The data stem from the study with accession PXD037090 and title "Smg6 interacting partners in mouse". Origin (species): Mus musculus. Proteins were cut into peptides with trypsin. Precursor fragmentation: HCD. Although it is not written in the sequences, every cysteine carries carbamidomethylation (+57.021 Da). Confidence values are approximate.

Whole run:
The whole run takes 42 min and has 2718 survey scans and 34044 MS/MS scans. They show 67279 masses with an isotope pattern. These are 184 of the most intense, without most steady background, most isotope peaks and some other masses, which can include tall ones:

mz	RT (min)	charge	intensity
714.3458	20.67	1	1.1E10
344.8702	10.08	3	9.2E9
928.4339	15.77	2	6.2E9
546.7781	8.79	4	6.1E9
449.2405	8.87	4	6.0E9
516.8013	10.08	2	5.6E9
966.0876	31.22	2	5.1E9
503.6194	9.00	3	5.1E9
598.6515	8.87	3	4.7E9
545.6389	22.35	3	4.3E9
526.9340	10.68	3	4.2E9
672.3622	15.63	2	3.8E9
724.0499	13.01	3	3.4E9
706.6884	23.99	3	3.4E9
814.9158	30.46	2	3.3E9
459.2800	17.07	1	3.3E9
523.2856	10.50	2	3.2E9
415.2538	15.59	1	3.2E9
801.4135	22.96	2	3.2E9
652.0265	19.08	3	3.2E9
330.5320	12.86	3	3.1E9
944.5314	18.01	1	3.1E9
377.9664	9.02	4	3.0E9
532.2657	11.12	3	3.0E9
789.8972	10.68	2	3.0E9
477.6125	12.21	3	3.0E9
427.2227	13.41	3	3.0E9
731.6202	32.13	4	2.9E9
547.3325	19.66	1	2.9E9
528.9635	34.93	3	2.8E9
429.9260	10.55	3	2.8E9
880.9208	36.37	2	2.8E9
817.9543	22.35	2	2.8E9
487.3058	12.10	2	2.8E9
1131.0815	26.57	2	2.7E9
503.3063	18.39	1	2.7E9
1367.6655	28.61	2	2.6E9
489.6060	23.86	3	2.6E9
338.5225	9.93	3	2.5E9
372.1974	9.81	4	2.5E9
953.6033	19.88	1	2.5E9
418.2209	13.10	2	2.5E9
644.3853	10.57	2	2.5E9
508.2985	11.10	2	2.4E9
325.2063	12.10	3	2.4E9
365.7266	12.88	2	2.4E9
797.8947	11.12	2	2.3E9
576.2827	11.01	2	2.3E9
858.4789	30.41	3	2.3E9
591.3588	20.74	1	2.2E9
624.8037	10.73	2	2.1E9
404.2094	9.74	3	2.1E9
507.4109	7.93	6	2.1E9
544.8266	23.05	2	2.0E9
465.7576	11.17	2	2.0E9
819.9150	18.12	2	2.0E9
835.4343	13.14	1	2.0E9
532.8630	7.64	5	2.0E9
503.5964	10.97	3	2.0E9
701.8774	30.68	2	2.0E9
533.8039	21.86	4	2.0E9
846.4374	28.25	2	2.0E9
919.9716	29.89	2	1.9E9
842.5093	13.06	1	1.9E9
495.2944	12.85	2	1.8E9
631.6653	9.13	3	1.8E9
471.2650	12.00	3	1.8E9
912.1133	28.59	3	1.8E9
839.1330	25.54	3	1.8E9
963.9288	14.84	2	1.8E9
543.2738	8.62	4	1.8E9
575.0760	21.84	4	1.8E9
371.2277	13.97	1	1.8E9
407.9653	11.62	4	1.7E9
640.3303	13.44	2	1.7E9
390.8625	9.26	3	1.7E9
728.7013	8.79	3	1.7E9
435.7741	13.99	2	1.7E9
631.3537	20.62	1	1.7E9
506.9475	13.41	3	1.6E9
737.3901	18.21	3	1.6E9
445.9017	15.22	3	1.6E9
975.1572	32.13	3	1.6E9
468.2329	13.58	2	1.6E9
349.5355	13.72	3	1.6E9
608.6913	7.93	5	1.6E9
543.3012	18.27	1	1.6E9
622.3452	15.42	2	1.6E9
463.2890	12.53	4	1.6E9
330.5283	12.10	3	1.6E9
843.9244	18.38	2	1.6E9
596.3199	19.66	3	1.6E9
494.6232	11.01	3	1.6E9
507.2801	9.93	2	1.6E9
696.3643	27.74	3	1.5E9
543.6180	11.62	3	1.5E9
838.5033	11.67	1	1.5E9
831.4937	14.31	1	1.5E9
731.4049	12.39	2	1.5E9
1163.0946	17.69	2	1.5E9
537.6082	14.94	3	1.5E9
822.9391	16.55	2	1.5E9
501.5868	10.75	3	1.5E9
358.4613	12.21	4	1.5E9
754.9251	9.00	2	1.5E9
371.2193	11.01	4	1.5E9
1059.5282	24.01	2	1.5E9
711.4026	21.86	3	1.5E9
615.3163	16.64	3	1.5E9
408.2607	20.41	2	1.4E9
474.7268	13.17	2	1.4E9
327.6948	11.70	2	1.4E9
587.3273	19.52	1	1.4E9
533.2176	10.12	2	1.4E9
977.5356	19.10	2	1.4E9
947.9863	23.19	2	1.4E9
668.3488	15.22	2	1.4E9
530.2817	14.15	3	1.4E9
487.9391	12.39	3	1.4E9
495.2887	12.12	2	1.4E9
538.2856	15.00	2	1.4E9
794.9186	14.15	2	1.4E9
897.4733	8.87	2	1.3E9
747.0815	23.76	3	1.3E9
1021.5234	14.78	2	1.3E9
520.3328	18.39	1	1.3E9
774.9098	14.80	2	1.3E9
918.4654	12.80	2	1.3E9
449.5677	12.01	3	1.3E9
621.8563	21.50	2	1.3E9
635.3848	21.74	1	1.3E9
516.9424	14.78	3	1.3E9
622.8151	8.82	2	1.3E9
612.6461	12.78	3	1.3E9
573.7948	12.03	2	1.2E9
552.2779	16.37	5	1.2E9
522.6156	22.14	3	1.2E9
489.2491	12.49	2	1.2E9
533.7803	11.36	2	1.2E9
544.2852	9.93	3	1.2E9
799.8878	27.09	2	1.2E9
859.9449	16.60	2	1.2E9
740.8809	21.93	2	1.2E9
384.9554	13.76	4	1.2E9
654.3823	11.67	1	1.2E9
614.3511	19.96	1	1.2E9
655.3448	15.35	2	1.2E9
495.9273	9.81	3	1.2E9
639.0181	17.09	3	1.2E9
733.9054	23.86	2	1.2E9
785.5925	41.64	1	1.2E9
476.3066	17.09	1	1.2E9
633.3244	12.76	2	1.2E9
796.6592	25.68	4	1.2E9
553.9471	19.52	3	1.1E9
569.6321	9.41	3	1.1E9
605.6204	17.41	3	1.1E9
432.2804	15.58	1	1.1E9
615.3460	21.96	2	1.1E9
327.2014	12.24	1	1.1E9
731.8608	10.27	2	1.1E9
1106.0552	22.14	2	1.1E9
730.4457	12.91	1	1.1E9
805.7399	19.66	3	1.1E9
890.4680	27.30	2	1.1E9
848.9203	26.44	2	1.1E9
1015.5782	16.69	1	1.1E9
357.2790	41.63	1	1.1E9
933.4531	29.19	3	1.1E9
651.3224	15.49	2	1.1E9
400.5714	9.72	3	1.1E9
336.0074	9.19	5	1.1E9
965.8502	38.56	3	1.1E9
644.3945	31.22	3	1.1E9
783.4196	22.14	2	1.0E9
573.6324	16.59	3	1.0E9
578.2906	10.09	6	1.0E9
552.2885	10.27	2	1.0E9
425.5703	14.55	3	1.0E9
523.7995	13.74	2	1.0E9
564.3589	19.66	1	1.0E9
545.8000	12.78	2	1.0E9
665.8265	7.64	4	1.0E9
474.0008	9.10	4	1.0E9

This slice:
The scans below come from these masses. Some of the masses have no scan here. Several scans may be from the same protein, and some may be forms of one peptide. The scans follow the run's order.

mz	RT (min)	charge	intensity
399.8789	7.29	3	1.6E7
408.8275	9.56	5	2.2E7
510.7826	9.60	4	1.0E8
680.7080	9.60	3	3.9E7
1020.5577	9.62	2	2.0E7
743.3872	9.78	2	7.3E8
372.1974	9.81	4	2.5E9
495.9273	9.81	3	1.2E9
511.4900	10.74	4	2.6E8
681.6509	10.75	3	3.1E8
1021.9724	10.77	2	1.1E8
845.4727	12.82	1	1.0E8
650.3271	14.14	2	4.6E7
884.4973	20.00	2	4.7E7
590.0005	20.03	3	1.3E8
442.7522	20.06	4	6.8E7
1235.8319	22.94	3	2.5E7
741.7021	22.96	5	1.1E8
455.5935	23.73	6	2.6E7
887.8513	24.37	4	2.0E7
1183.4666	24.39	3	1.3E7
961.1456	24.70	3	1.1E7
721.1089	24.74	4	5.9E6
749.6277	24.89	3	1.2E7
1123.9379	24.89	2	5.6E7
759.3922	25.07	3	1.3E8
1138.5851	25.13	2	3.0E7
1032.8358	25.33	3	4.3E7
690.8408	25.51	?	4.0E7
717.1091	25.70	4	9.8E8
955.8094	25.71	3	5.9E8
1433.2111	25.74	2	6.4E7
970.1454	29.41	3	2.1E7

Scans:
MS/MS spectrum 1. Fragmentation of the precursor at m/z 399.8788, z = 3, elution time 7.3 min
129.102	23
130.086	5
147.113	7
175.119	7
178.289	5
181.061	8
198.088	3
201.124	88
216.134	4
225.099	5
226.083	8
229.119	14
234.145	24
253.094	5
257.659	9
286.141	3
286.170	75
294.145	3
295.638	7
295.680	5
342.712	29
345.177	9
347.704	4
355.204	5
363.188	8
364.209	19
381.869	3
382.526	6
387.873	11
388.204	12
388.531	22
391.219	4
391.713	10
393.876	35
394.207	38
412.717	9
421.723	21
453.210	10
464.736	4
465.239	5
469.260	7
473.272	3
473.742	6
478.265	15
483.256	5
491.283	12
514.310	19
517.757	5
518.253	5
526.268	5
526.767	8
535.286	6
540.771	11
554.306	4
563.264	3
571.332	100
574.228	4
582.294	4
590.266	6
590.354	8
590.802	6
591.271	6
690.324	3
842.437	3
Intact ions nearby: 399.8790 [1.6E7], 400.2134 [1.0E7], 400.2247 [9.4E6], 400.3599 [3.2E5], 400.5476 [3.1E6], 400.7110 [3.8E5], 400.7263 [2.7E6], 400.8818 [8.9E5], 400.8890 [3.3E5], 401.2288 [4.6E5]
Marked peaks: y1 +K 147.113; y2 +S 234.145; y3 +E 363.188; y4 +K 491.283; y5 +V 590.354; y5 2+ 295.680; y6 2+ +H 364.209; y7 +D 842.437; y7 2+ 421.723; y8 2+ +L 478.265; y9 2+ +N 535.286; b9 2+ 526.268; y1-H2O 129.102; y1-NH3 130.086; y2-H2O 216.134; y3-H2O 345.177; y4-H2O 473.272; y6-H2O 2+ 355.204; y7-H2O 2+ 412.717; y8-H2O 2+ 469.260; b2-H2O 225.099; b2-NH3 226.083; b4-H2O 453.210; b5-H2O 590.266; b5-H2O 2+ 295.638; b6-NH3 690.324; b8-H2O 2+ 473.742; p-H2O 3+ 393.876; p-NH3 3+ 394.207
Call: QNLDHVKESK (99%)
Source protein: Piwi-like protein 1 (Piwil1, Q9JMB7)

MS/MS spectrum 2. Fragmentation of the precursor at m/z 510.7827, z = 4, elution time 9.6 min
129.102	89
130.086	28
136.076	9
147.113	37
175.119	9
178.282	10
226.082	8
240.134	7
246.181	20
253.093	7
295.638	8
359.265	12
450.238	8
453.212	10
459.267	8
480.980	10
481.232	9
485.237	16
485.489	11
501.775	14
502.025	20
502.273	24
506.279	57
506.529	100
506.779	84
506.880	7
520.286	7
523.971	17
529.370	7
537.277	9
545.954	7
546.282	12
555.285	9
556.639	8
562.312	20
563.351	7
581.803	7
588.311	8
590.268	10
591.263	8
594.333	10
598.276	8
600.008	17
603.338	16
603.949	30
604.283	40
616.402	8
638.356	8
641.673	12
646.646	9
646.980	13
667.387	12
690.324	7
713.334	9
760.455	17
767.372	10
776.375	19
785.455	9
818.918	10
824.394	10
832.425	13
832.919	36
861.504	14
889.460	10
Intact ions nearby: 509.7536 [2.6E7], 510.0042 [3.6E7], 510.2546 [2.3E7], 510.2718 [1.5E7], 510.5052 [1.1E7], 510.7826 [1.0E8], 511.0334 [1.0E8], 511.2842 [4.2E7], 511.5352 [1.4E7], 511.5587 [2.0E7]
Marked peaks: y1 +K 147.113; y2 +V 246.181; y3 +I 359.265; y5 +GI 529.370; y6 +S 616.402; y8 +GS 760.455; y9 +T 861.504; y12 2+ +ESK 603.338; y13 2+ +K 667.387; y15 2+ +HV 785.455; y15 3+ 523.971; y16 3+ +D 562.312; y17 3+ +L 600.008; y1-H2O 129.102; y1-NH3 130.086; y12-H2O 2+ 594.333; b2-NH3 226.082; b4-H2O 453.212; b5-H2O 590.268; b5-H2O 2+ 295.638; b6-NH3 690.324; b15-NH3 2+ 776.375; b16-H2O 2+ 832.425; b16-NH3 2+ 832.919; b17-NH3 2+ 889.460; p-H2O 4+ 506.279; p-NH3 4+ 506.529; int DH 253.093; p-NH3 4+ M+1 506.779
Call: QNLDHVKESKTGSSGIIVK (99%)
Source protein: Piwi-like protein 1 (Piwil1, Q9JMB7)

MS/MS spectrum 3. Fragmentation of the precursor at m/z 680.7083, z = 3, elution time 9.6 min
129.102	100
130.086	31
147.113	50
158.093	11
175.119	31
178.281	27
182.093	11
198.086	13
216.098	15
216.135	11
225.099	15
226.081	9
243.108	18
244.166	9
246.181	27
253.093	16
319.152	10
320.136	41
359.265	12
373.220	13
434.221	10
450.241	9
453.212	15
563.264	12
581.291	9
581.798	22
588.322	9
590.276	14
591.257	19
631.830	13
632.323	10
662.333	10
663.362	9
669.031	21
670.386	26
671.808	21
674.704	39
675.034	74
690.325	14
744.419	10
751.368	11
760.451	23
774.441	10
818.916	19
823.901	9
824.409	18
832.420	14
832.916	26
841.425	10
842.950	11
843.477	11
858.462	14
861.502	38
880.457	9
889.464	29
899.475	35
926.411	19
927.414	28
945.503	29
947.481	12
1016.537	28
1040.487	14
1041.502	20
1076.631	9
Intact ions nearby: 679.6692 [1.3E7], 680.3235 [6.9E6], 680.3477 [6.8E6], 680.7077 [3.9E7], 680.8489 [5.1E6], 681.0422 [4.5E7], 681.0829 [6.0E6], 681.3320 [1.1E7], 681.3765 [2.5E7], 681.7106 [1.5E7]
The same neutral mass as scan 2, at another charge and at about the same time. Recurring here: scan 2's y1, y2, y3, y8 and y9.
Marked peaks: y1 +K 147.113; y2 +V 246.181; y3 +I 359.265; y8 760.451; y9 +T 861.502; y11 +SK 1076.631; b2 +QN 243.108; b16 2+ 841.425; y1-H2O 129.102; y1-NH3 130.086; b2-H2O 225.099; b2-NH3 226.081; b4-H2O 453.212; b5-NH3 591.257; b6-NH3 690.325; b10-NH3 2+ 581.798; b11-H2O 2+ 631.830; b11-NH3 2+ 632.323; b16-H2O 2+ 832.420; b16-NH3 2+ 832.916; b17-NH3 2+ 889.464; p-H2O 3+ 674.704; p-NH3 3+ 675.034; int SK 216.135; int DH 253.093
Call: QNLDHVKESKTGSSGIIVK (90%)
Source protein: Piwi-like protein 1 (Piwil1, Q9JMB7)

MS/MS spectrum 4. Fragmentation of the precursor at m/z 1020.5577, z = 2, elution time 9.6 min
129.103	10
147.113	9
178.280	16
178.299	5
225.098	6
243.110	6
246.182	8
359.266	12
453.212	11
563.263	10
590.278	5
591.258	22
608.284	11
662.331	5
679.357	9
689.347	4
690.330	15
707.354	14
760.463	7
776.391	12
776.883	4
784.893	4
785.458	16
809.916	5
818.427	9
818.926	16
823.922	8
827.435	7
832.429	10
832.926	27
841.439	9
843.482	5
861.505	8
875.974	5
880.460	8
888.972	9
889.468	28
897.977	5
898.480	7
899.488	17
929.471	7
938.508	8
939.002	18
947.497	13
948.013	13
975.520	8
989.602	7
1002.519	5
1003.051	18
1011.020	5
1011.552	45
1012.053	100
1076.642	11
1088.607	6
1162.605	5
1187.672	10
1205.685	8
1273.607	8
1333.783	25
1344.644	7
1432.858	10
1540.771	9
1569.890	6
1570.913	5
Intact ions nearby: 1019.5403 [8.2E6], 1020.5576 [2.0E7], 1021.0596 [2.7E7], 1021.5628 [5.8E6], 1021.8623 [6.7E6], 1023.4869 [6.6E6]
The same neutral mass as scan 2, at another charge and at about the same time. Shared peaks include that scan's y1, y2, y3, y8, y9 and y15 2+.
Marked peaks: y1 +K 147.113; y2 +V 246.182; y3 +I 359.266; y8 760.463; y9 +T 861.505; y10 +K 989.602; y11 +S 1076.642; y12 +E 1205.685; y13 +K 1333.783; y14 +V 1432.858; y15 +H 1569.890; y15 2+ 785.458; b2 +QN 243.110; b5 +LDH 608.284; b6 +V 707.354; b15 2+ 784.893; b16 2+ +I 841.439; b17 2+ +I 897.977; b18 2+ +V 947.497; y1-H2O 129.103; y12-H2O 1187.672; y18-NH3 2+ 948.013; b2-H2O 225.098; b4-H2O 453.212; b5-H2O 590.278; b5-NH3 591.258; b6-H2O 689.347; b6-NH3 690.330; b7-NH3 818.427; b10-NH3 1162.605; b15-NH3 2+ 776.391; b16-H2O 2+ 832.429; b16-NH3 2+ 832.926; b17-H2O 2+ 888.972; b17-NH3 2+ 889.468; b18-H2O 2+ 938.508; b18-NH3 2+ 939.002; a6 679.357; p-H2O 2+ 1011.552; p-NH3 2+ 1012.053; b17 2+ M+1 898.480
Call: QNLDHVKESKTGSSGIIVK (99%)
Source protein: Piwi-like protein 1 (Piwil1, Q9JMB7)

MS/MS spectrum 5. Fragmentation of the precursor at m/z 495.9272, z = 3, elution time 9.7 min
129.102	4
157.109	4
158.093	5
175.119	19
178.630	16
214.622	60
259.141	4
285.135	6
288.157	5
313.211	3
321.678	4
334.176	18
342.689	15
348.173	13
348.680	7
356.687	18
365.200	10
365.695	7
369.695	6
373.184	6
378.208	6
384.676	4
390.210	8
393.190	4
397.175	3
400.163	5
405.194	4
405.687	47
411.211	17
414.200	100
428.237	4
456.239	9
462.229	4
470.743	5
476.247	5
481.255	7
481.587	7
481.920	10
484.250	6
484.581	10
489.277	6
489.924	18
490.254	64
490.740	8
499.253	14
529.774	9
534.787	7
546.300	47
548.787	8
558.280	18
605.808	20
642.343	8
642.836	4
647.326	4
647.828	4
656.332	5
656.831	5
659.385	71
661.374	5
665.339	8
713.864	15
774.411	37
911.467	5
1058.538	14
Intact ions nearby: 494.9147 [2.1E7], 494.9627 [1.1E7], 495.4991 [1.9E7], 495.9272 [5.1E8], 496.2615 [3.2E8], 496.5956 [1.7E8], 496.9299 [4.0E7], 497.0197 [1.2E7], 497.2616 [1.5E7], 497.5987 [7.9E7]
Marked peaks: y1 +R 175.119; y3 +NT 390.210; y4 +V 489.277; y5 +G 546.300; y6 +L 659.385; y7 +D 774.411; y8 +H 911.467; y8 2+ 456.239; y9 +F 1058.538; y9 2+ 529.774; y11 2+ +RD 665.339; b2 +RR 313.211; b2 2+ 157.109; b3 +D 428.237; b3 2+ 214.622; b4 2+ +F 288.157; b5 2+ +H 356.687; b6 2+ +D 414.200; b7 2+ +L 470.743; b8 2+ +G 499.253; b9 2+ +V 548.787; b10 2+ +N 605.808; b11 2+ +T 656.332; y1-NH3 158.093; y2-NH3 259.141; y3-NH3 373.184; y11-NH3 2+ 656.831; b3-NH3 411.211; b4-NH3 558.280; b5-NH3 2+ 348.173; b6-H2O 2+ 405.194; b6-NH3 2+ 405.687; b7-NH3 2+ 462.229; b8-NH3 2+ 490.740; b11-H2O 2+ 647.326; p-H2O 3+ 489.924; p-NH3 3+ 490.254; int FH 285.135; int DFH 400.163; b11-H2O 2+ M+1 647.828
Call: RRDFHDLGVNTR (99%)
Source protein: Piwi-like protein 1 (Piwil1, Q9JMB7)

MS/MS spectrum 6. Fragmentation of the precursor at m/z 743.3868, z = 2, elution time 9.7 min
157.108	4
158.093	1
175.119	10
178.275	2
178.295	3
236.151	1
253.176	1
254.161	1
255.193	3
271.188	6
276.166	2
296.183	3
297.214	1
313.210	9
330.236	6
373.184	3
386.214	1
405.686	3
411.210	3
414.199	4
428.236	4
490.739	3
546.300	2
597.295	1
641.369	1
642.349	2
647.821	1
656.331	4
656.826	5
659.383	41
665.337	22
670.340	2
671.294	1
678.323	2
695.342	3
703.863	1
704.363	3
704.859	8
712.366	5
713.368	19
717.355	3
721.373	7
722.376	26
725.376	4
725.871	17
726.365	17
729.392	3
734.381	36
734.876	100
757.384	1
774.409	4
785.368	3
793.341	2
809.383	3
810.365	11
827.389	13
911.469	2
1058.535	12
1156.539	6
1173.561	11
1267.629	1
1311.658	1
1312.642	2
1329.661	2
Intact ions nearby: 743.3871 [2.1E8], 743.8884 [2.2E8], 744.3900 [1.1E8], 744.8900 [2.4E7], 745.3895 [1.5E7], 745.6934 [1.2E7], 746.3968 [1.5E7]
The same neutral mass as scan 5, in a different charge state and at about the same time. Shared peaks include that scan's b11 2+, y1, y5, y6, y7, y8, y9 and y11 2+.
Marked peaks: y1 +R 175.119; y2 +T 276.166; y5 +GVN 546.300; y6 +L 659.383; y7 +D 774.409; y8 +H 911.469; y9 +F 1058.535; y10 +D 1173.561; y11 +R 1329.661; y11 2+ 665.337; b2 +RR 313.210; b3 +D 428.236; b5 +FH 712.366; b6 +D 827.389; b6 2+ 414.199; b11 1311.658; b11 2+ 656.331; y1-H2O 157.108; y1-NH3 158.093; y3-NH3 373.184; y6-H2O 641.369; y7-NH3 757.384; y10-NH3 1156.539; y11-NH3 1312.642; y11-NH3 2+ 656.826; b2-NH3 296.183; b3-NH3 411.210; b5-NH3 695.342; b6-H2O 809.383; b6-NH3 810.365; b6-NH3 2+ 405.686; b8-NH3 2+ 490.739; b10-NH3 2+ 597.295; b11-NH3 2+ 647.821; p-H2O 2+ 734.381; p-NH3 2+ 734.876
Call: RRDFHDLGVNTR (99%)
Source protein: Piwi-like protein 1 (Piwil1, Q9JMB7)

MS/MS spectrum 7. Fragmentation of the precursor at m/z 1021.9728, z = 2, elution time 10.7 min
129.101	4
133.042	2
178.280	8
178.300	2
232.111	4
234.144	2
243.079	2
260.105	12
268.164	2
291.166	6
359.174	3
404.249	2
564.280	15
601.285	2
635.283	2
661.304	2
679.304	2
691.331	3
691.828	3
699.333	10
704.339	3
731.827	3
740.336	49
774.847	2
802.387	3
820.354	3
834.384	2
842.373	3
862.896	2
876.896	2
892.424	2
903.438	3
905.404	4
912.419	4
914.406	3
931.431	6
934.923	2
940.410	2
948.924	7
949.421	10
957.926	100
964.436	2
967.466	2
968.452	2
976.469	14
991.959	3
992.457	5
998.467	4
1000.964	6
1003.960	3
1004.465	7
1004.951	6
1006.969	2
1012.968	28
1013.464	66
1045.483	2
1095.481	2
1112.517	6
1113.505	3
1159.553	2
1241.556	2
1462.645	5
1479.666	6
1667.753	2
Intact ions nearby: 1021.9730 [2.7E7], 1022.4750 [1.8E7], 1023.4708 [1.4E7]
Marked peaks: y2 +SK 234.144; y3 +G 291.166; y4 +L 404.249; y5 +C 564.280; y6 +D 679.304; y7 +Y 842.373; y8 +R 998.467; y9 +N 1112.517; y10 +E 1241.556; y11 2+ +R 699.333; y15 2+ 892.424; b2 +VC 260.105; b3 +V 359.174; b7 802.387; b8 +E 931.431; b9 +N 1045.483; b10 2+ +R 601.285; b12 +YD 1479.666; b12 2+ 740.336; b13 2+ +C 820.354; b14 2+ +L 876.896; b15 2+ +G 905.404; b16 2+ +S 948.924; y1-H2O 129.101; y6-H2O 661.304; y9-NH3 1095.481; y14-NH3 1667.753; y14-NH3 2+ 834.384; b8-NH3 914.406; b12-NH3 1462.645; b12-NH3 2+ 731.827; b16-NH3 2+ 940.410; a2 232.111; a8 903.438; p-H2O 2+ 1012.968; p-NH3 2+ 1013.464; imm C(cam) 133.042; b16 2+ M+1 949.421
Call: VCVSAERENRYDCLGSK (99%)
Source protein: Outer dense fiber protein 1 (Odf1, Q61999)

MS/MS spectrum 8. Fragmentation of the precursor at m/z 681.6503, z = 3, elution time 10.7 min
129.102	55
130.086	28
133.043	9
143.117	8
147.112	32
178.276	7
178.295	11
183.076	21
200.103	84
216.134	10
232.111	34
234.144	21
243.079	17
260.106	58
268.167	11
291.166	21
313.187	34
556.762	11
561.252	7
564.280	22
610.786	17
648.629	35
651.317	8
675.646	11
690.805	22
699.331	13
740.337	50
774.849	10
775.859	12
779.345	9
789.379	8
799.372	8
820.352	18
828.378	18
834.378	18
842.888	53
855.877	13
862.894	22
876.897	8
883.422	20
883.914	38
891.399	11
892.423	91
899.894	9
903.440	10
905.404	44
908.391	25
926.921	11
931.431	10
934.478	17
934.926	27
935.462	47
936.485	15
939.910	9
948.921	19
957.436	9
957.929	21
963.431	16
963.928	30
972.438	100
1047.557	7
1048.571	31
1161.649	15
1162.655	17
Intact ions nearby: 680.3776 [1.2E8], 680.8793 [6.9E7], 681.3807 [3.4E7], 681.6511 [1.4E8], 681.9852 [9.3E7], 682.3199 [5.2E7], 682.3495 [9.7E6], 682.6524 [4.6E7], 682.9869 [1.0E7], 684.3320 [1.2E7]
Same neutral mass as scan 7, in a different charge state and at about the same time. Recurring here: scan 7's b14 2+, b15 2+, b16 2+, y2, y3, y5, y11 2+ and y15 2+.
Marked peaks: y1 +K 147.112; y2 +S 234.144; y3 +G 291.166; y5 +CL 564.280; y9 2+ 556.762; y11 2+ +RE 699.331; y13 2+ +AE 799.372; y14 2+ +S 842.888; y15 2+ +V 892.423; y16 2+ +C 972.438; y16 3+ 648.629; b2 +VC 260.106; b8 931.431; b12 2+ 740.337; b13 2+ +C 820.352; b14 2+ +L 876.897; b15 2+ +G 905.404; b16 2+ +S 948.921; y1-H2O 129.102; y1-NH3 130.086; y2-H2O 216.134; y14-NH3 2+ 834.378; y15-H2O 2+ 883.422; y15-NH3 2+ 883.914; y16-H2O 2+ 963.431; y16-NH3 2+ 963.928; b16-H2O 2+ 939.910; a2 232.111; a8 903.440; p-H2O 3+ 675.646; imm C(cam) 133.043
Call: VCVSAERENRYDCLGSK (99%)
Source protein: Outer dense fiber protein 1 (Odf1, Q61999)

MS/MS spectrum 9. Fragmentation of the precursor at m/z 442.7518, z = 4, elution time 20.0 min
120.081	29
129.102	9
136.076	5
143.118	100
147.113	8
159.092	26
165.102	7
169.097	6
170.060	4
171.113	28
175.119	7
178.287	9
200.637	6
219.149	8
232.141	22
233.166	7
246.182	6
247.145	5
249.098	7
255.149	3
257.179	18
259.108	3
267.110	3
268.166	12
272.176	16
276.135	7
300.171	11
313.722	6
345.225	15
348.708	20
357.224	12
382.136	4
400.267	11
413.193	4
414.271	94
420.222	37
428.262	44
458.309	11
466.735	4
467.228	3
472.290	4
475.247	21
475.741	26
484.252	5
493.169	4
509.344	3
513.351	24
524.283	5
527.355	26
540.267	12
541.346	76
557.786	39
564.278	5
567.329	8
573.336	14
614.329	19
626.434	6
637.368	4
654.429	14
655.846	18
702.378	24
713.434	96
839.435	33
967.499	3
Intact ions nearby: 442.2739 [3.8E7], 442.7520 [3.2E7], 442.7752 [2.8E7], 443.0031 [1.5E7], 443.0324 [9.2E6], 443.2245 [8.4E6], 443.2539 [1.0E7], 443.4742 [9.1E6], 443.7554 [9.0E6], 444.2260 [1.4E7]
Marked peaks: y1 +R 175.119; y2 +G 232.141; y3 +I 345.225; y4 +L 458.309; y5 +D 573.336; y6 +E 702.378; y7 +H 839.435; y7 2+ 420.222; y8 +Q 967.499; y8 2+ 484.252; y9 2+ +F 557.786; y10 2+ +L 614.329; b3 +LRS 357.224; b4 +A 428.262; b5 +L 541.346; b6 +L 654.429; b11 2+ 655.846; y8-H2O 2+ 475.247; y8-NH3 2+ 475.741; a4 400.267; a5 513.351; a6 626.434; int IG-CO 143.118; int IG 171.113; int HE-H2O 249.098; int HE 267.110; int FQ 276.135; int HED 382.136; int FQH 413.193; imm F 120.081
Call: LRSALLFQHEDLIGR (99%)
Source protein: Piwi-like protein 1 (Piwil1, Q9JMB7)

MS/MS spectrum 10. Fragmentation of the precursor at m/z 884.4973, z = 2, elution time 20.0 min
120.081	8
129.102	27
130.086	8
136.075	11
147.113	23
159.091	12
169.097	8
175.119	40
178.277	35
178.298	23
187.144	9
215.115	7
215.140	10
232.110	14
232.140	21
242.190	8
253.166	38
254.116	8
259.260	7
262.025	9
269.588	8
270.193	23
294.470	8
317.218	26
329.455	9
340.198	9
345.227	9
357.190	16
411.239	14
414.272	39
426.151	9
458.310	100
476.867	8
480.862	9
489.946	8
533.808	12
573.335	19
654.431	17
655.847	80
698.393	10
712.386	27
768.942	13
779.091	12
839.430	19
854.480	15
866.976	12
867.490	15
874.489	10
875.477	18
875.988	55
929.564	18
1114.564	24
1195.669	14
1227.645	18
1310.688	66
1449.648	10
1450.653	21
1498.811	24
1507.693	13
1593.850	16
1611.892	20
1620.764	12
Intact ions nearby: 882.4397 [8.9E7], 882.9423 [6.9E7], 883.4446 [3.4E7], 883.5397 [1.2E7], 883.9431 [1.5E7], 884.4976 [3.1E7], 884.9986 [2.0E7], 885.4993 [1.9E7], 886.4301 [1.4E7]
Same neutral mass as scan 9, in a different charge state and at about the same time. Shared peaks include that scan's b6, b11 2+, y1, y2, y3, y4, y5 and y7.
Marked peaks: y1 +R 175.119; y2 +G 232.140; y3 +I 345.227; y4 +L 458.310; y5 +D 573.335; y7 +HE 839.430; y9 +FQ 1114.564; y10 +L 1227.645; y13 +SAL 1498.811; b2 +LR 270.193; b6 654.431; b8 +FQ 929.564; b9 2+ +H 533.808; b10 +E 1195.669; b11 +D 1310.688; b11 2+ 655.847; b12 2+ +L 712.386; b13 2+ +I 768.942; b14 +G 1593.850; y2-NH3 215.115; b2-NH3 253.166; b3-NH3 340.198; b4-NH3 411.239; p-H2O 2+ 875.477; p-NH3 2+ 875.988; imm F 120.081
Call: LRSALLFQHEDLIGR (99%)
Source protein: Piwi-like protein 1 (Piwil1, Q9JMB7)

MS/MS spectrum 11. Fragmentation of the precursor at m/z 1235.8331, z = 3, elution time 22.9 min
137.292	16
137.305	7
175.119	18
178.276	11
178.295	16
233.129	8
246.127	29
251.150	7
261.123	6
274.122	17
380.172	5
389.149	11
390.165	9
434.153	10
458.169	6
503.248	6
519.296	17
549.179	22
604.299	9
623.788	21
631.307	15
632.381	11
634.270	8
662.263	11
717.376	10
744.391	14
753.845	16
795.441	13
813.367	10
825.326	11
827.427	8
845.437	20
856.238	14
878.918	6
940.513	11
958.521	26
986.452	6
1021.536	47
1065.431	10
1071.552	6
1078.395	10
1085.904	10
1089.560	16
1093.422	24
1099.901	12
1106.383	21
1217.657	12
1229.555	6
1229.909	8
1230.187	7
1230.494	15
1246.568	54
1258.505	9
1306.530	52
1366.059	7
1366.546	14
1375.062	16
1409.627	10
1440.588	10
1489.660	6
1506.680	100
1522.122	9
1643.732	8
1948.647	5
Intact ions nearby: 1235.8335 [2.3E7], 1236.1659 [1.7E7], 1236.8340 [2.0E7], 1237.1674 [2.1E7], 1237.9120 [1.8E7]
Marked peaks: y1 +R 175.119; y7 986.452; y9 +PY 1246.568; y9 2+ 623.788; y10 +Y 1409.627; y11 +P 1506.680; y11 2+ 753.845; y12 +H 1643.732; y13 2+ +L 878.918; y19 2+ 1306.530; y20 2+ +H 1375.062; y21 2+ +M 1440.588; y22 2+ +Y 1522.122; b2 +CL 274.122; b3 +C 434.153; b4 +D 549.179; b5 +L 662.263; b6 +Y 825.326; b8 +MH 1093.422; b14 1948.647; b16 2+ +LH 1099.901; y9-NH3 1229.555; y11-NH3 1489.660; y12-H2O 2+ 813.367; y20-H2O 2+ 1366.059; y20-NH3 2+ 1366.546; a2 246.127; a5 634.270; a8 1065.431; int PY-CO 233.129; int LH 251.150; int PY 261.123; int LCD 389.149; int PYCCCD 856.238
Call: CLCDLYMHPYCCCDLHPYPYCLCYSKR via the M+1 peak (99%)
Source protein: Outer dense fiber protein 1 (Odf1, Q61999)

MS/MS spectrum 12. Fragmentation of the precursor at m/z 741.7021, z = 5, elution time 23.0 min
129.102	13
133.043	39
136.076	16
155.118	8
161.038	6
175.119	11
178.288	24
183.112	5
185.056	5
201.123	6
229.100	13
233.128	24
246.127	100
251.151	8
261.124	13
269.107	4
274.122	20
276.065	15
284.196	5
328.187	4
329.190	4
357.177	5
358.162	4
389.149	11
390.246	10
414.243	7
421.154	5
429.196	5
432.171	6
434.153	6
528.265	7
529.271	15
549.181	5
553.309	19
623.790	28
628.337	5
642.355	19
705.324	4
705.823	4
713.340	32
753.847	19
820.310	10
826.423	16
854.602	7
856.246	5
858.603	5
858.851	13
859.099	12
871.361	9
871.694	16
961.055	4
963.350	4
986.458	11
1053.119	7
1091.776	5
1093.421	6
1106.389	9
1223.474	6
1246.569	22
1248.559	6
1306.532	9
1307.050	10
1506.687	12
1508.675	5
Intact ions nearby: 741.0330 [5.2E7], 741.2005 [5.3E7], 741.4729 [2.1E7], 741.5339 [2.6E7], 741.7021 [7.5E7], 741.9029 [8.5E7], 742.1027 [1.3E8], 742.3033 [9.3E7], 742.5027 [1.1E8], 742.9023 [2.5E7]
Marked peaks: y1 +R 175.119; y3 +SK 390.246; y4 +Y 553.309; y5 +C 713.340; y5 2+ 357.177; y6 +L 826.423; y7 +C 986.458; y9 +PY 1246.569; y9 2+ 623.790; y10 2+ +Y 705.324; y11 +P 1506.687; y11 2+ 753.847; y19 2+ 1306.532; y19 3+ 871.361; b2 +CL 274.122; b3 +C 434.153; b4 +D 549.181; b8 1093.421; b18 3+ 820.310; a1 133.043; a2 246.127; int PY-CO 233.128; int LH 251.151; int PY 261.124; int MH 269.107; int CD 276.065; int LCD 389.149; int PYC 421.154; int YMH 432.171; int PYCCCD 856.246; imm Y 136.076; y10 2+ M+1 705.823; y19 3+ M+1 871.694
Call: CLCDLYMHPYCCCDLHPYPYCLCYSKR (99%)
Source protein: Outer dense fiber protein 1 (Odf1, Q61999)

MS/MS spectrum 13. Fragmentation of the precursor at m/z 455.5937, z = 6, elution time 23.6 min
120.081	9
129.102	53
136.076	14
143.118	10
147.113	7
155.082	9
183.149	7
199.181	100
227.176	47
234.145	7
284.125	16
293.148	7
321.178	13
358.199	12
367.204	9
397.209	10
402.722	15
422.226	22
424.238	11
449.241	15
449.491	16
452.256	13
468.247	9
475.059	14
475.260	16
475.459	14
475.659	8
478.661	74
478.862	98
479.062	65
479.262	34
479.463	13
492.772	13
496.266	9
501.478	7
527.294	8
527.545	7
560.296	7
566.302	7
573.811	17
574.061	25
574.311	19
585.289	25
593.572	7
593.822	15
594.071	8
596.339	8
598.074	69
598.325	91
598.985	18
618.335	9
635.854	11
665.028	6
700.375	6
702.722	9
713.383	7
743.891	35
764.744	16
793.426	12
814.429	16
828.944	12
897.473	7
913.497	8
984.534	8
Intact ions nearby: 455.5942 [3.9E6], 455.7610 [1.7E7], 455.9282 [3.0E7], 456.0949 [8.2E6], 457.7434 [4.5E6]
Marked peaks: no ion series assigned
Call: no confident match

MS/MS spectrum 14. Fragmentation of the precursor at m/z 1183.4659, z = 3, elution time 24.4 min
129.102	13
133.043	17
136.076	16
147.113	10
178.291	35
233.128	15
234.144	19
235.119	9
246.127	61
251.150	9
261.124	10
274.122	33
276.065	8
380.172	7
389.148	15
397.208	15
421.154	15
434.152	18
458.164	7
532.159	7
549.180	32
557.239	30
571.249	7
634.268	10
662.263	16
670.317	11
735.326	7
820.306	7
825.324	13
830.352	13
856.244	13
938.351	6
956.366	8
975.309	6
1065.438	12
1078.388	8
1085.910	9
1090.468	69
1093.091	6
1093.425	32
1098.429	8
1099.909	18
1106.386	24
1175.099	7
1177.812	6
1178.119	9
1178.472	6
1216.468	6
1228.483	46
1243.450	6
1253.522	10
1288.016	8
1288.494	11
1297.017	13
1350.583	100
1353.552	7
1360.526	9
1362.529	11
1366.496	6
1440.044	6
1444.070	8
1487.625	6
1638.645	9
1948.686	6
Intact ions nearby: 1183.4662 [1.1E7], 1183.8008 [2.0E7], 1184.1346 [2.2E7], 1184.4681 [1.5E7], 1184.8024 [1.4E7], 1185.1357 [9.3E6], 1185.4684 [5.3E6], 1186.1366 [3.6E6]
Relative to scan 12, this peptide measures about 156.10 Da lighter. Recurring here: that scan's b2, b3, b4 and b8. Moved by the same mass: that scan's y3 to 234.144 (y2 here), y4 to 397.208 (y3 here), y5 to 557.239 (y4 here), y6 to 670.317 (y5 here), y7 to 830.352 (y6 here).
Marked peaks: y1 +K 147.113; y2 +S 234.144; y3 +Y 397.208; y4 +C 557.239; y5 +L 670.317; y6 +C 830.352; y8 +PY 1090.468; y9 +Y 1253.522; y10 +P 1350.583; y11 +H 1487.625; y16 2+ 1098.429; y18 2+ +PY 1228.483; y19 2+ +H 1297.017; y20 2+ +M 1362.529; y21 2+ +Y 1444.070; b2 +CL 274.122; b3 +C 434.152; b4 +D 549.180; b5 +L 662.263; b6 +Y 825.324; b7 +M 956.366; b8 +H 1093.425; b10 +PY 1353.552; b16 2+ 1099.909; b21 2+ 1440.044; y1-H2O 129.102; y11-H2O 2+ 735.326; y19-H2O 2+ 1288.016; y19-NH3 2+ 1288.494; b7-H2O 938.351; a1 133.043; a2 246.127; a5 634.268; int PY-CO 233.128; int HP 235.119; int LH 251.150; int PY 261.124; int CD 276.065; int LCD 389.148; int PYC 421.154; int PYCCCD 856.244; imm Y 136.076
Call: CLCDLYMHPYCCCDLHPYPYCLCYSK (99%)
Source protein: Outer dense fiber protein 1 (Odf1, Q61999)

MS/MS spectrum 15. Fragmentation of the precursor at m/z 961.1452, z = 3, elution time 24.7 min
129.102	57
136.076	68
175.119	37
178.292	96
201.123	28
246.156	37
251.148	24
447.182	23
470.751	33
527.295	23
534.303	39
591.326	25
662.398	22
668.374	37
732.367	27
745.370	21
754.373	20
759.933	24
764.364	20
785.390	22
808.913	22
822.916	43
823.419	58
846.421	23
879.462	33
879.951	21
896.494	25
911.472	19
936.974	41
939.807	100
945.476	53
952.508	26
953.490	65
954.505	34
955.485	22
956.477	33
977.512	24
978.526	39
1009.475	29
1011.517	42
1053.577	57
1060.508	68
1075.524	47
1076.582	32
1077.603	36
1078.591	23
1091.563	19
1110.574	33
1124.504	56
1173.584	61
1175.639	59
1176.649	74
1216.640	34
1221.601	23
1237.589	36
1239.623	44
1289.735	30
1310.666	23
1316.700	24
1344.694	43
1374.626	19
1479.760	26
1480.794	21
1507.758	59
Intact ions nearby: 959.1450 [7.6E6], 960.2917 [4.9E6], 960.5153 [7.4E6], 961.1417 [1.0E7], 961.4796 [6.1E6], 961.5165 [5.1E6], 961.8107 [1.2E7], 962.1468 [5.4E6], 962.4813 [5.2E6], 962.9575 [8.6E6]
Marked peaks: y1 +R 175.119; y2 +A 246.156; y6 732.367; y7 +N 846.421; y8 +Y 1009.475; y9 +D 1124.504; y10 +I 1237.589; y11 +H 1374.626; b8 2+ 470.751; b9 +L 1053.577; b9 2+ 527.295; b10 +Y 1216.640; b11 +Q 1344.694; b12 +Y 1507.758; b13 2+ +H 822.916; b14 2+ +I 879.462; b15 2+ +D 936.974; b17 2+ +YN 1075.524; y6-CH4SO 668.374; y8-CH4SO 945.476; y9-CH4SO 1060.508; y10-CH4SO 1173.584; b12-H2O 2+ 745.370; a11 1316.700; p-CH4SO 3+ 939.807; imm Y 136.076; b13 2+ M+1 823.419
Call: LTSRPQWALYQYHIDYNPLM(+15.99)EAR (98%)
Source protein: Piwi-like protein 1 (Piwil1, Q9JMB7)

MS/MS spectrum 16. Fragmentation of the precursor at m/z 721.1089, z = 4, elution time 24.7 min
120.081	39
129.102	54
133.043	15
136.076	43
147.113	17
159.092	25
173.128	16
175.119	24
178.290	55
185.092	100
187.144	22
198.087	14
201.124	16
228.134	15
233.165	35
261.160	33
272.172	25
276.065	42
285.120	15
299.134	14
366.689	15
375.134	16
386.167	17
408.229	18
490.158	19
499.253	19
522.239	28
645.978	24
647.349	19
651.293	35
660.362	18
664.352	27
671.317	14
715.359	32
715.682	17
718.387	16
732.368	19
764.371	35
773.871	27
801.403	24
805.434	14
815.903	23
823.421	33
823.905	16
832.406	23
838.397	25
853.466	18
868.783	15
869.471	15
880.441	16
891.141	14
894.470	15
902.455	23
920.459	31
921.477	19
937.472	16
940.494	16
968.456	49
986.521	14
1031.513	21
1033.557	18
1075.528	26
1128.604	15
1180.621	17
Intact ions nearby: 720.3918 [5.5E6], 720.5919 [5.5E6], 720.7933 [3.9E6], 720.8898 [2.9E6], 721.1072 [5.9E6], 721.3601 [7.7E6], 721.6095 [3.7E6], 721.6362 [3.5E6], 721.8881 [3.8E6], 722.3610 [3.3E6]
The same neutral mass as scan 15, at another charge and at about the same time. The peaks in common include that scan's b17 2+, y1 and y6.
Marked peaks: y1 +R 175.119; y4 +M(+15.99)EA 522.239; y6 +PL 732.368; y6 2+ 366.689; b7 869.471; b8 +A 940.494; b17 2+ 1075.528; b11-NH3 2+ 664.352; a2 187.144; imm Y 136.076; imm W 159.092
Call: LTSRPQWALYQYHIDYNPLM(+15.99)EAR (60%); else another sequence or form (40%)
Source protein: Piwi-like protein 1 (Piwil1, Q9JMB7), if the peptide is right

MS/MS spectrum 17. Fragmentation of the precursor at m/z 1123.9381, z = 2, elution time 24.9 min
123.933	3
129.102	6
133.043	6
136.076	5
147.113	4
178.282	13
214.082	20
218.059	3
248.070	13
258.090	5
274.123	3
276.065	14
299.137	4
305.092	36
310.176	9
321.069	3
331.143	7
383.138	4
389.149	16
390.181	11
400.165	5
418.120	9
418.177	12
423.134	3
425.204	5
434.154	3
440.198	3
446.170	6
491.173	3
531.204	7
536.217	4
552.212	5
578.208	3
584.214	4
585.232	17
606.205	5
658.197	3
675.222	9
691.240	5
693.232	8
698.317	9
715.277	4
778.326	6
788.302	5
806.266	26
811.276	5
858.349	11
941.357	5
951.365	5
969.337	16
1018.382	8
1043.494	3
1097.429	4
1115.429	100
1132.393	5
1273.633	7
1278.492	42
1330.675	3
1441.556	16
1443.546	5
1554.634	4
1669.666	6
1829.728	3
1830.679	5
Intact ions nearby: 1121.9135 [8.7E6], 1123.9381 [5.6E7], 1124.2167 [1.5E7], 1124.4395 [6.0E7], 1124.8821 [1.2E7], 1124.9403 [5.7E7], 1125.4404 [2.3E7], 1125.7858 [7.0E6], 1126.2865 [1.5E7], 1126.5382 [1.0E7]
Marked peaks: y1 +K 147.113; y2 +Y 310.176; y3 +D 425.204; y4 +C 585.232; y5 +L 698.317; y6 +C 858.349; y7 +C 1018.382; y8 +P 1115.429; y9 +Y 1278.492; y10 +Y 1441.556; y11 +L 1554.634; y12 +D 1669.666; b2 +SC 248.070; b3 +G 305.092; b4 +L 418.177; b5 +C 578.208; b6 +D 693.232; y1-H2O 129.102; y8-H2O 1097.429; b4-H2O 400.165; b6-H2O 675.222; b7-H2O 788.302; b8-H2O 951.365; a4 390.181; int CG 218.059; int PC 258.090; int LC 274.123; int CD 276.065; int CC 321.069; int CGL 331.143; int LCD 389.149; int PCC 418.120; int CCL 434.154; int GLCD 446.170; int CGLC 491.173; int PCCL 531.204; int CDLY 552.212; int YYPC 584.214; int PCCLC 691.240; int PCCLCD 806.266; imm C(cam) 133.043; imm Y 136.076
Call: SCGLCDLYYPCCLCDYK (99%)
Source protein: Outer dense fiber protein 1 (Odf1, Q61999)

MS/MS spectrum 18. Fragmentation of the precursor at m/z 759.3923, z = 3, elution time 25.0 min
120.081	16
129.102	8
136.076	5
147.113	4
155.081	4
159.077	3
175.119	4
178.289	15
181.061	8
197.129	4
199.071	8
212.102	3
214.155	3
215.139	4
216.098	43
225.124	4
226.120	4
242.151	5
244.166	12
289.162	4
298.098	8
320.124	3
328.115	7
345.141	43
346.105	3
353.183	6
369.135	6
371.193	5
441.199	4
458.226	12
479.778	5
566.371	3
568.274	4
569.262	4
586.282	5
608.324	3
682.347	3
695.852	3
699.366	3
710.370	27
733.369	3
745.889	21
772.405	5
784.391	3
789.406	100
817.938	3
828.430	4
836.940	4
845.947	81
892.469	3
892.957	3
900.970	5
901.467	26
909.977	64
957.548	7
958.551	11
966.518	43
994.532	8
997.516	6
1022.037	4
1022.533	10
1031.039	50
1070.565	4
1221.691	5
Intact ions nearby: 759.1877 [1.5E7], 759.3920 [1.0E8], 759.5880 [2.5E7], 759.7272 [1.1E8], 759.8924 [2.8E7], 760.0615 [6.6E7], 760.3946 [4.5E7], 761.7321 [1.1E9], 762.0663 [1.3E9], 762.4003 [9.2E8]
Marked peaks: y1 +R 175.119; y3 +GG 289.162; y9 958.551; y9 2+ 479.778; y11 2+ +QE 608.324; y13 2+ +GF 710.370; y14 2+ +A 745.889; y15 2+ +S 789.406; y16 2+ +I 845.947; y17 2+ +Q 909.977; y18 2+ +L 966.518; y19 2+ +E 1031.039; b2 +SQ 216.098; b3 +E 345.141; b4 +L 458.226; b5 +Q 586.282; b6 +I 699.366; y8-NH3 828.430; y10-NH3 1070.565; y16-H2O 2+ 836.940; y17-H2O 2+ 900.970; y17-NH3 2+ 901.467; y19-H2O 2+ 1022.037; y19-NH3 2+ 1022.533; b2-NH3 199.071; b3-NH3 328.115; b4-NH3 441.199; b5-H2O 568.274; b5-NH3 569.262; b6-NH3 682.347; int SA 159.077; int LQ-CO 214.155; int LQ 242.151; int QEL-H2O 353.183; int QEL 371.193; imm F 120.081
Call: SQELQISAGFQELSLAERGGR (99%)
Source protein: Piwi-like protein 1 (Piwil1, Q9JMB7)

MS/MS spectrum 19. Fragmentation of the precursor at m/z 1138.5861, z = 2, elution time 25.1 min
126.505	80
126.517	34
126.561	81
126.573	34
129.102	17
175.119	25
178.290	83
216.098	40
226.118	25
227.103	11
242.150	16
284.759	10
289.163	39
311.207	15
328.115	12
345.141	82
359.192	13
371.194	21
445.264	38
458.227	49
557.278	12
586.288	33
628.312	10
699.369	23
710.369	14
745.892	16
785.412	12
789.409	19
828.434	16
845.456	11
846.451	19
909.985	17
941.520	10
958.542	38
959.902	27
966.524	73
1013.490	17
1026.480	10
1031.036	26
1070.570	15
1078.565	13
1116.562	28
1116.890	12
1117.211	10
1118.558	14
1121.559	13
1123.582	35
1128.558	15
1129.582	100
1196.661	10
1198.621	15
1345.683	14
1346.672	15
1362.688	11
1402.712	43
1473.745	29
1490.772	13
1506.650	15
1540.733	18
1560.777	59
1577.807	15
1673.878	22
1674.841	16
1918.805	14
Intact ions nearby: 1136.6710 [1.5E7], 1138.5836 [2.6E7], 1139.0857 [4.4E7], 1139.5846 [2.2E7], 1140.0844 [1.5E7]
Same neutral mass as scan 18, at another charge and at about the same time. The peaks in common include that scan's y3, y9, y13 2+, y14 2+, y15 2+, y17 2+, y18 2+ and y19 2+.
Marked peaks: y1 +R 175.119; y3 +GG 289.163; y4 +R 445.264; y8 845.456; y9 +L 958.542; y13 2+ 710.369; y14 +A 1490.772; y14 2+ 745.892; y15 +S 1577.807; y15 2+ 789.409; y17 2+ +QI 909.985; y18 2+ +L 966.524; y19 2+ +E 1031.036; b2 +SQ 216.098; b3 +E 345.141; b4 +L 458.227; b5 +Q 586.288; b6 +I 699.369; y5-NH3 557.278; y6-NH3 628.312; y8-NH3 828.434; y9-NH3 941.520; y10-NH3 1070.570; y11-NH3 1198.621; y12-NH3 1345.683; y13-NH3 1402.712; y14-NH3 1473.745; y15-NH3 1560.777; y16-NH3 1673.878; b3-NH3 328.115; p-H2O 2+ 1129.582; int LQ 242.150; int QEL 371.194
Call: SQELQISAGFQELSLAERGGR (99%)
Source protein: Piwi-like protein 1 (Piwil1, Q9JMB7)

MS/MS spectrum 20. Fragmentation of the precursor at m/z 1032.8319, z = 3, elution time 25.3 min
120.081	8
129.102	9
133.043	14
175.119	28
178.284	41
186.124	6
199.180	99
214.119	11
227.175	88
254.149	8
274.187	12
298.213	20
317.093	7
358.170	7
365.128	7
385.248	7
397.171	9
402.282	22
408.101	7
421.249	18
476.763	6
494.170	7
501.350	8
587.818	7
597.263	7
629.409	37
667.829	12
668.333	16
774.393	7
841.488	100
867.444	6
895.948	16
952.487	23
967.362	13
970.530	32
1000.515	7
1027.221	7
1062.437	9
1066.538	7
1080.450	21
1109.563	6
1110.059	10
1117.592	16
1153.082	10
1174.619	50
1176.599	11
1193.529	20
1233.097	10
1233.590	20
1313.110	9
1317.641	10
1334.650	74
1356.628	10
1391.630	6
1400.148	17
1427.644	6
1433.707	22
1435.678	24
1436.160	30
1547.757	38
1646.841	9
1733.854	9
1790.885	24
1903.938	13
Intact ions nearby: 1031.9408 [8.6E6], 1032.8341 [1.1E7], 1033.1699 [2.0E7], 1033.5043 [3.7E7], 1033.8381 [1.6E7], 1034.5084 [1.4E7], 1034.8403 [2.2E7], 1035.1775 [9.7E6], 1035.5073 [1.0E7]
Marked peaks: y1 +R 175.119; y2 +V 274.187; y3 +K 402.282; y4 +V 501.350; y5 +Q 629.409; y7 +PD 841.488; y7 2+ 421.249; y8 +E 970.530; y9 +F 1117.592; y10 +G 1174.619; y10 2+ 587.818; y11 +C 1334.650; y11 2+ 667.829; y12 +V 1433.707; y13 +N 1547.757; y13 2+ 774.393; y14 +V 1646.841; y15 +S 1733.854; y15 2+ 867.444; y16 +G 1790.885; y16 2+ 895.948; y17 2+ +L 952.487; y20 2+ +SNI 1109.563; y21 2+ +S 1153.082; y22 2+ +C 1233.097; y23 2+ +C 1313.110; y24 2+ +S 1356.628; y25 2+ +S 1400.148; y26 2+ +A 1435.678; b2 +IL 227.175; b3 +A 298.213; b4 +S 385.248; b10 1080.450; b11 +I 1193.529; y8-H2O 2+ 476.763; y18-NH3 2+ 1000.515; y25-NH3 2+ 1391.630; b10-H2O 1062.437; a2 199.180; int VN-CO 186.124; int VN 214.119; int GSVN 358.170; int CGF 365.128; int SCC 408.101; int CGFE 494.170; imm F 120.081; imm C(cam) 133.043; y11 2+ M+1 668.333; y20 2+ M+1 1110.059; y22 2+ M+1 1233.590
Call: ILASSCCSSNILGSVNVCGFEPDQVKVR (99%)
Source protein: Outer dense fiber protein 1 (Odf1, Q61999)

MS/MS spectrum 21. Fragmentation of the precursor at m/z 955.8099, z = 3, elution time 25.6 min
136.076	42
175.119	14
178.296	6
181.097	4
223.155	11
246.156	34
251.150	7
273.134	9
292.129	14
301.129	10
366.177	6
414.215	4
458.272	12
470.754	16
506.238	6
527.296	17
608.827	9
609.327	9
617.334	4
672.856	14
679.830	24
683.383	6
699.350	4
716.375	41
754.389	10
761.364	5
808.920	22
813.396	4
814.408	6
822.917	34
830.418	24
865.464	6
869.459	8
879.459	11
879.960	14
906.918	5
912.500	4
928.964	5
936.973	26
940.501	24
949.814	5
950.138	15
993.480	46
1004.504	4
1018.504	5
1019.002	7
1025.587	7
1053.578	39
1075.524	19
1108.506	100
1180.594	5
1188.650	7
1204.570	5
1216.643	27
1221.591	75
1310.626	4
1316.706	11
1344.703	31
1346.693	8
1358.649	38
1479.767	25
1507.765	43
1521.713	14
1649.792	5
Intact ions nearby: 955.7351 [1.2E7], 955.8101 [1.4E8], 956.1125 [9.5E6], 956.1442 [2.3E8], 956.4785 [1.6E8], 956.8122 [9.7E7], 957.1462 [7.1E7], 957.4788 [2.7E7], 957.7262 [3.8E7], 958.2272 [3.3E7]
Against scan 15, the neutral mass is about 16.01 Da lighter. Recurring here: that scan's b11, b12, b13 2+, b14 2+, b15 2+, b17 2+, y1 and y2. Shifted by that mass: scan 15's y6 to 716.375, y7 to 830.418, y8 to 993.480, y9 to 1108.506, y10 to 1221.591.
Marked peaks: y1 +R 175.119; y2 +A 246.156; y4 +ME 506.238; y6 +PL 716.375; y7 +N 830.418; y8 +Y 993.480; y9 +D 1108.506; y10 +I 1221.591; y11 +H 1358.649; y11 2+ 679.830; y12 +Y 1521.713; y12 2+ 761.364; y14 2+ +YQ 906.918; y19 2+ 1204.570; b4 458.272; b6 +PQ 683.383; b7 +W 869.459; b8 +A 940.501; b8 2+ 470.754; b9 +L 1053.578; b9 2+ 527.296; b10 +Y 1216.643; b10 2+ 608.827; b11 +Q 1344.703; b11 2+ 672.856; b12 +Y 1507.765; b12 2+ 754.389; b13 2+ +H 822.917; b14 2+ +I 879.459; b15 2+ +D 936.973; b16 2+ +Y 1018.504; b17 2+ +N 1075.524; b19 2+ +PL 1180.594; b21 2+ +ME 1310.626; y6-NH3 699.350; y7-NH3 813.396; b13-NH3 2+ 814.408; a8 912.500; a9 1025.587; a10 1188.650; a11 1316.706; a12 1479.767; p-H2O 3+ 949.814; p-NH3 3+ 950.138; int HI-CO 223.155; int HI 251.150; int YH-CO 273.134; int YQ 292.129; int YH 301.129; int HID 366.177; int YHI 414.215; imm Y 136.076; b10 2+ M+1 609.327; b14 2+ M+1 879.960; b16 2+ M+1 1019.002
Call: LTSRPQWALYQYHIDYNPLMEAR (99%)
Source protein: Piwi-like protein 1 (Piwil1, Q9JMB7)

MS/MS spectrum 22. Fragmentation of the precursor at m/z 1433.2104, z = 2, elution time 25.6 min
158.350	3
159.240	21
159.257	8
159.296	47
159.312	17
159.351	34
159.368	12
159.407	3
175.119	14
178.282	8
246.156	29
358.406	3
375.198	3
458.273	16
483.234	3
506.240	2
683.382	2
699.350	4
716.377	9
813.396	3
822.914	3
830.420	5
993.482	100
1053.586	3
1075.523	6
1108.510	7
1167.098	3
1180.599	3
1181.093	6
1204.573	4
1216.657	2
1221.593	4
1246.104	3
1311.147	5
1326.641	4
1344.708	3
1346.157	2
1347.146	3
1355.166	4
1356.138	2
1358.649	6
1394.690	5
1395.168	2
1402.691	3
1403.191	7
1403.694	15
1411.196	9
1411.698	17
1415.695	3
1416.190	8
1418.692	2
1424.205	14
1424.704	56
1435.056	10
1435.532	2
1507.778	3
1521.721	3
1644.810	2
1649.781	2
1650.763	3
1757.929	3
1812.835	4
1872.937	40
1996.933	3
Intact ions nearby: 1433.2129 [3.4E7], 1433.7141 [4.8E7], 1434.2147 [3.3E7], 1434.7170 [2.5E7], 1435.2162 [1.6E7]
Same neutral mass as scan 21, at another charge and at about the same time. The peaks in common include scan 21's y6, y7, y8, y9, y10, y11, y12 and y19 2+.
Marked peaks: y1 +R 175.119; y2 +A 246.156; y3 +E 375.198; y4 +M 506.240; y6 +PL 716.377; y7 +N 830.420; y8 +Y 993.482; y9 +D 1108.510; y10 +I 1221.593; y11 +H 1358.649; y12 +Y 1521.721; y13 +Q 1649.781; y14 +Y 1812.835; y19 2+ 1204.573; b4 458.273; b6 +PQ 683.382; b9 +WAL 1053.586; b10 +Y 1216.657; b11 +Q 1344.708; b12 +Y 1507.778; b13 2+ +H 822.914; b14 +I 1757.929; b15 +D 1872.937; b17 2+ +YN 1075.523; b19 2+ +PL 1180.599; b20 2+ +M 1246.104; b22 2+ +EA 1346.157; y6-NH3 699.350; y7-NH3 813.396; p-H2O 2+ 1424.205; p-NH3 2+ 1424.704; int PQWA 483.234; b19 2+ M+1 1181.093
Call: LTSRPQWALYQYHIDYNPLMEAR (99%)
Source protein: Piwi-like protein 1 (Piwil1, Q9JMB7)

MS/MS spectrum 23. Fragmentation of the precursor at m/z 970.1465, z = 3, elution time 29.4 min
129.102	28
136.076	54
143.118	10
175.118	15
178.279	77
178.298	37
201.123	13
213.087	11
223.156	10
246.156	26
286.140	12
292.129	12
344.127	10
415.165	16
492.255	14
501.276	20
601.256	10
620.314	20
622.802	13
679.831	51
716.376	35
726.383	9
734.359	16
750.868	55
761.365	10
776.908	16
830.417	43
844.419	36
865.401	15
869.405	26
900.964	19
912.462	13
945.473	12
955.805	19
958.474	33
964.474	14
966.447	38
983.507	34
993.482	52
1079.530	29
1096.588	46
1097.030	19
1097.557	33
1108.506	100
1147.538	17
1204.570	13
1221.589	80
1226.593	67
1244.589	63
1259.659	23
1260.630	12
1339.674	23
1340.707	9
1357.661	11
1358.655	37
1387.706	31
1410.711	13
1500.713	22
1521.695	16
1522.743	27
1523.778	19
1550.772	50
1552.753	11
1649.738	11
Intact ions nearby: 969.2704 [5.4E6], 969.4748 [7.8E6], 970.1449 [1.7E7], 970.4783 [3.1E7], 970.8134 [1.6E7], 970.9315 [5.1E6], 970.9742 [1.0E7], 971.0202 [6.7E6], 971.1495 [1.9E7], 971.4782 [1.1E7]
Marked peaks: y1 +R 175.118; y2 +A 246.156; y6 716.376; y7 +N 830.417; y8 +Y 993.482; y9 +D 1108.506; y10 +I 1221.589; y11 +H 1358.655; y11 2+ 679.831; y12 +Y 1521.695; y12 2+ 761.365; y19 2+ 1204.570; b4 501.276; b6 +PQ 726.383; b7 +W 912.462; b8 +A 983.507; b8 2+ 492.255; b9 +L 1096.588; b10 +Y 1259.659; b11 +Q 1387.706; b12 +Y 1550.772; b13 2+ +H 844.419; b14 2+ +I 900.964; b15 2+ +D 958.474; b17 2+ +YN 1097.030; y18-NH3 2+ 1147.538; a1 129.102; p-NH3 3+ 964.474; int YQ 292.129; imm Y 136.076
Call: (+43.01)-LTSRPQWALYQYHIDYNPLMEAR (35%); else another sequence or form (65%)
Source protein: Piwi-like protein 1 (Piwil1, Q9JMB7), if the peptide is right

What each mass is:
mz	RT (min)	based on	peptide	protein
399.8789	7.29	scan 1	QNLDHVKESK	Piwil1
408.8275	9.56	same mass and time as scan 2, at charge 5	QNLDHVKESKTGSSGIIVK	Piwil1
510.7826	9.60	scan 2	QNLDHVKESKTGSSGIIVK	Piwil1
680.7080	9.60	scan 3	QNLDHVKESKTGSSGIIVK	Piwil1
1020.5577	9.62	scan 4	QNLDHVKESKTGSSGIIVK	Piwil1
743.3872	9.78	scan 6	RRDFHDLGVNTR	Piwil1
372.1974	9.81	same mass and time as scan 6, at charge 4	RRDFHDLGVNTR	Piwil1
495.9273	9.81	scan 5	RRDFHDLGVNTR	Piwil1
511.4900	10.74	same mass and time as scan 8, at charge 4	VCVSAERENRYDCLGSK	Odf1
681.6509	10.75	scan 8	VCVSAERENRYDCLGSK	Odf1
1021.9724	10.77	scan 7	VCVSAERENRYDCLGSK	Odf1
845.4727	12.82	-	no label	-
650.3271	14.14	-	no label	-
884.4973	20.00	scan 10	LRSALLFQHEDLIGR	Piwil1
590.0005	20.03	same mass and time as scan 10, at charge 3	LRSALLFQHEDLIGR	Piwil1
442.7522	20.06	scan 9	LRSALLFQHEDLIGR	Piwil1
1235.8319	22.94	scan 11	CLCDLYMHPYCCCDLHPYPYCLCYSKR via the M+1 peak	Odf1
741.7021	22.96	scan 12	CLCDLYMHPYCCCDLHPYPYCLCYSKR	Odf1
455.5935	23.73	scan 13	no label	-
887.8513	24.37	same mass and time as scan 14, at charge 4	CLCDLYMHPYCCCDLHPYPYCLCYSK	Odf1
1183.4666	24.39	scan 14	CLCDLYMHPYCCCDLHPYPYCLCYSK	Odf1
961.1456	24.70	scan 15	LTSRPQWALYQYHIDYNPLM(+15.99)EAR	Piwil1
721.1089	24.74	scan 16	LTSRPQWALYQYHIDYNPLM(+15.99)EAR (uncertain)	Piwil1, if the peptide is right
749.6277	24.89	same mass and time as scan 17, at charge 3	SCGLCDLYYPCCLCDYK	Odf1
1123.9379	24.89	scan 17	SCGLCDLYYPCCLCDYK	Odf1
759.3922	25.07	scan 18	SQELQISAGFQELSLAERGGR	Piwil1
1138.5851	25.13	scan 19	SQELQISAGFQELSLAERGGR	Piwil1
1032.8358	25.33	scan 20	ILASSCCSSNILGSVNVCGFEPDQVKVR	Odf1
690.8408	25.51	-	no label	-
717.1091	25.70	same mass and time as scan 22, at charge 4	LTSRPQWALYQYHIDYNPLMEAR	Piwil1
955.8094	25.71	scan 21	LTSRPQWALYQYHIDYNPLMEAR	Piwil1
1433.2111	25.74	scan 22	LTSRPQWALYQYHIDYNPLMEAR	Piwil1
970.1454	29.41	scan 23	(+43.01)-LTSRPQWALYQYHIDYNPLMEAR (only a guess)	Piwil1, if the peptide is right

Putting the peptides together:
- Scans 1, 2, 3, 4, 5, 6, 9, 10, 15, 18, 19, 21 and 22: 6 peptides of Piwi-like protein 1 (Piwil1, Q9JMB7). These scans cover residues 63-114, 122-144 and 146-160 of its 862 residues. Scans 16 and 23 may belong here too.
- Scans 7, 8, 11, 12, 14, 17 and 20: 5 peptides of Outer dense fiber protein 1 (Odf1, Q61999). These scans cover residues 35-61, 64-80, 101-128 and 134-150 of its 247 residues.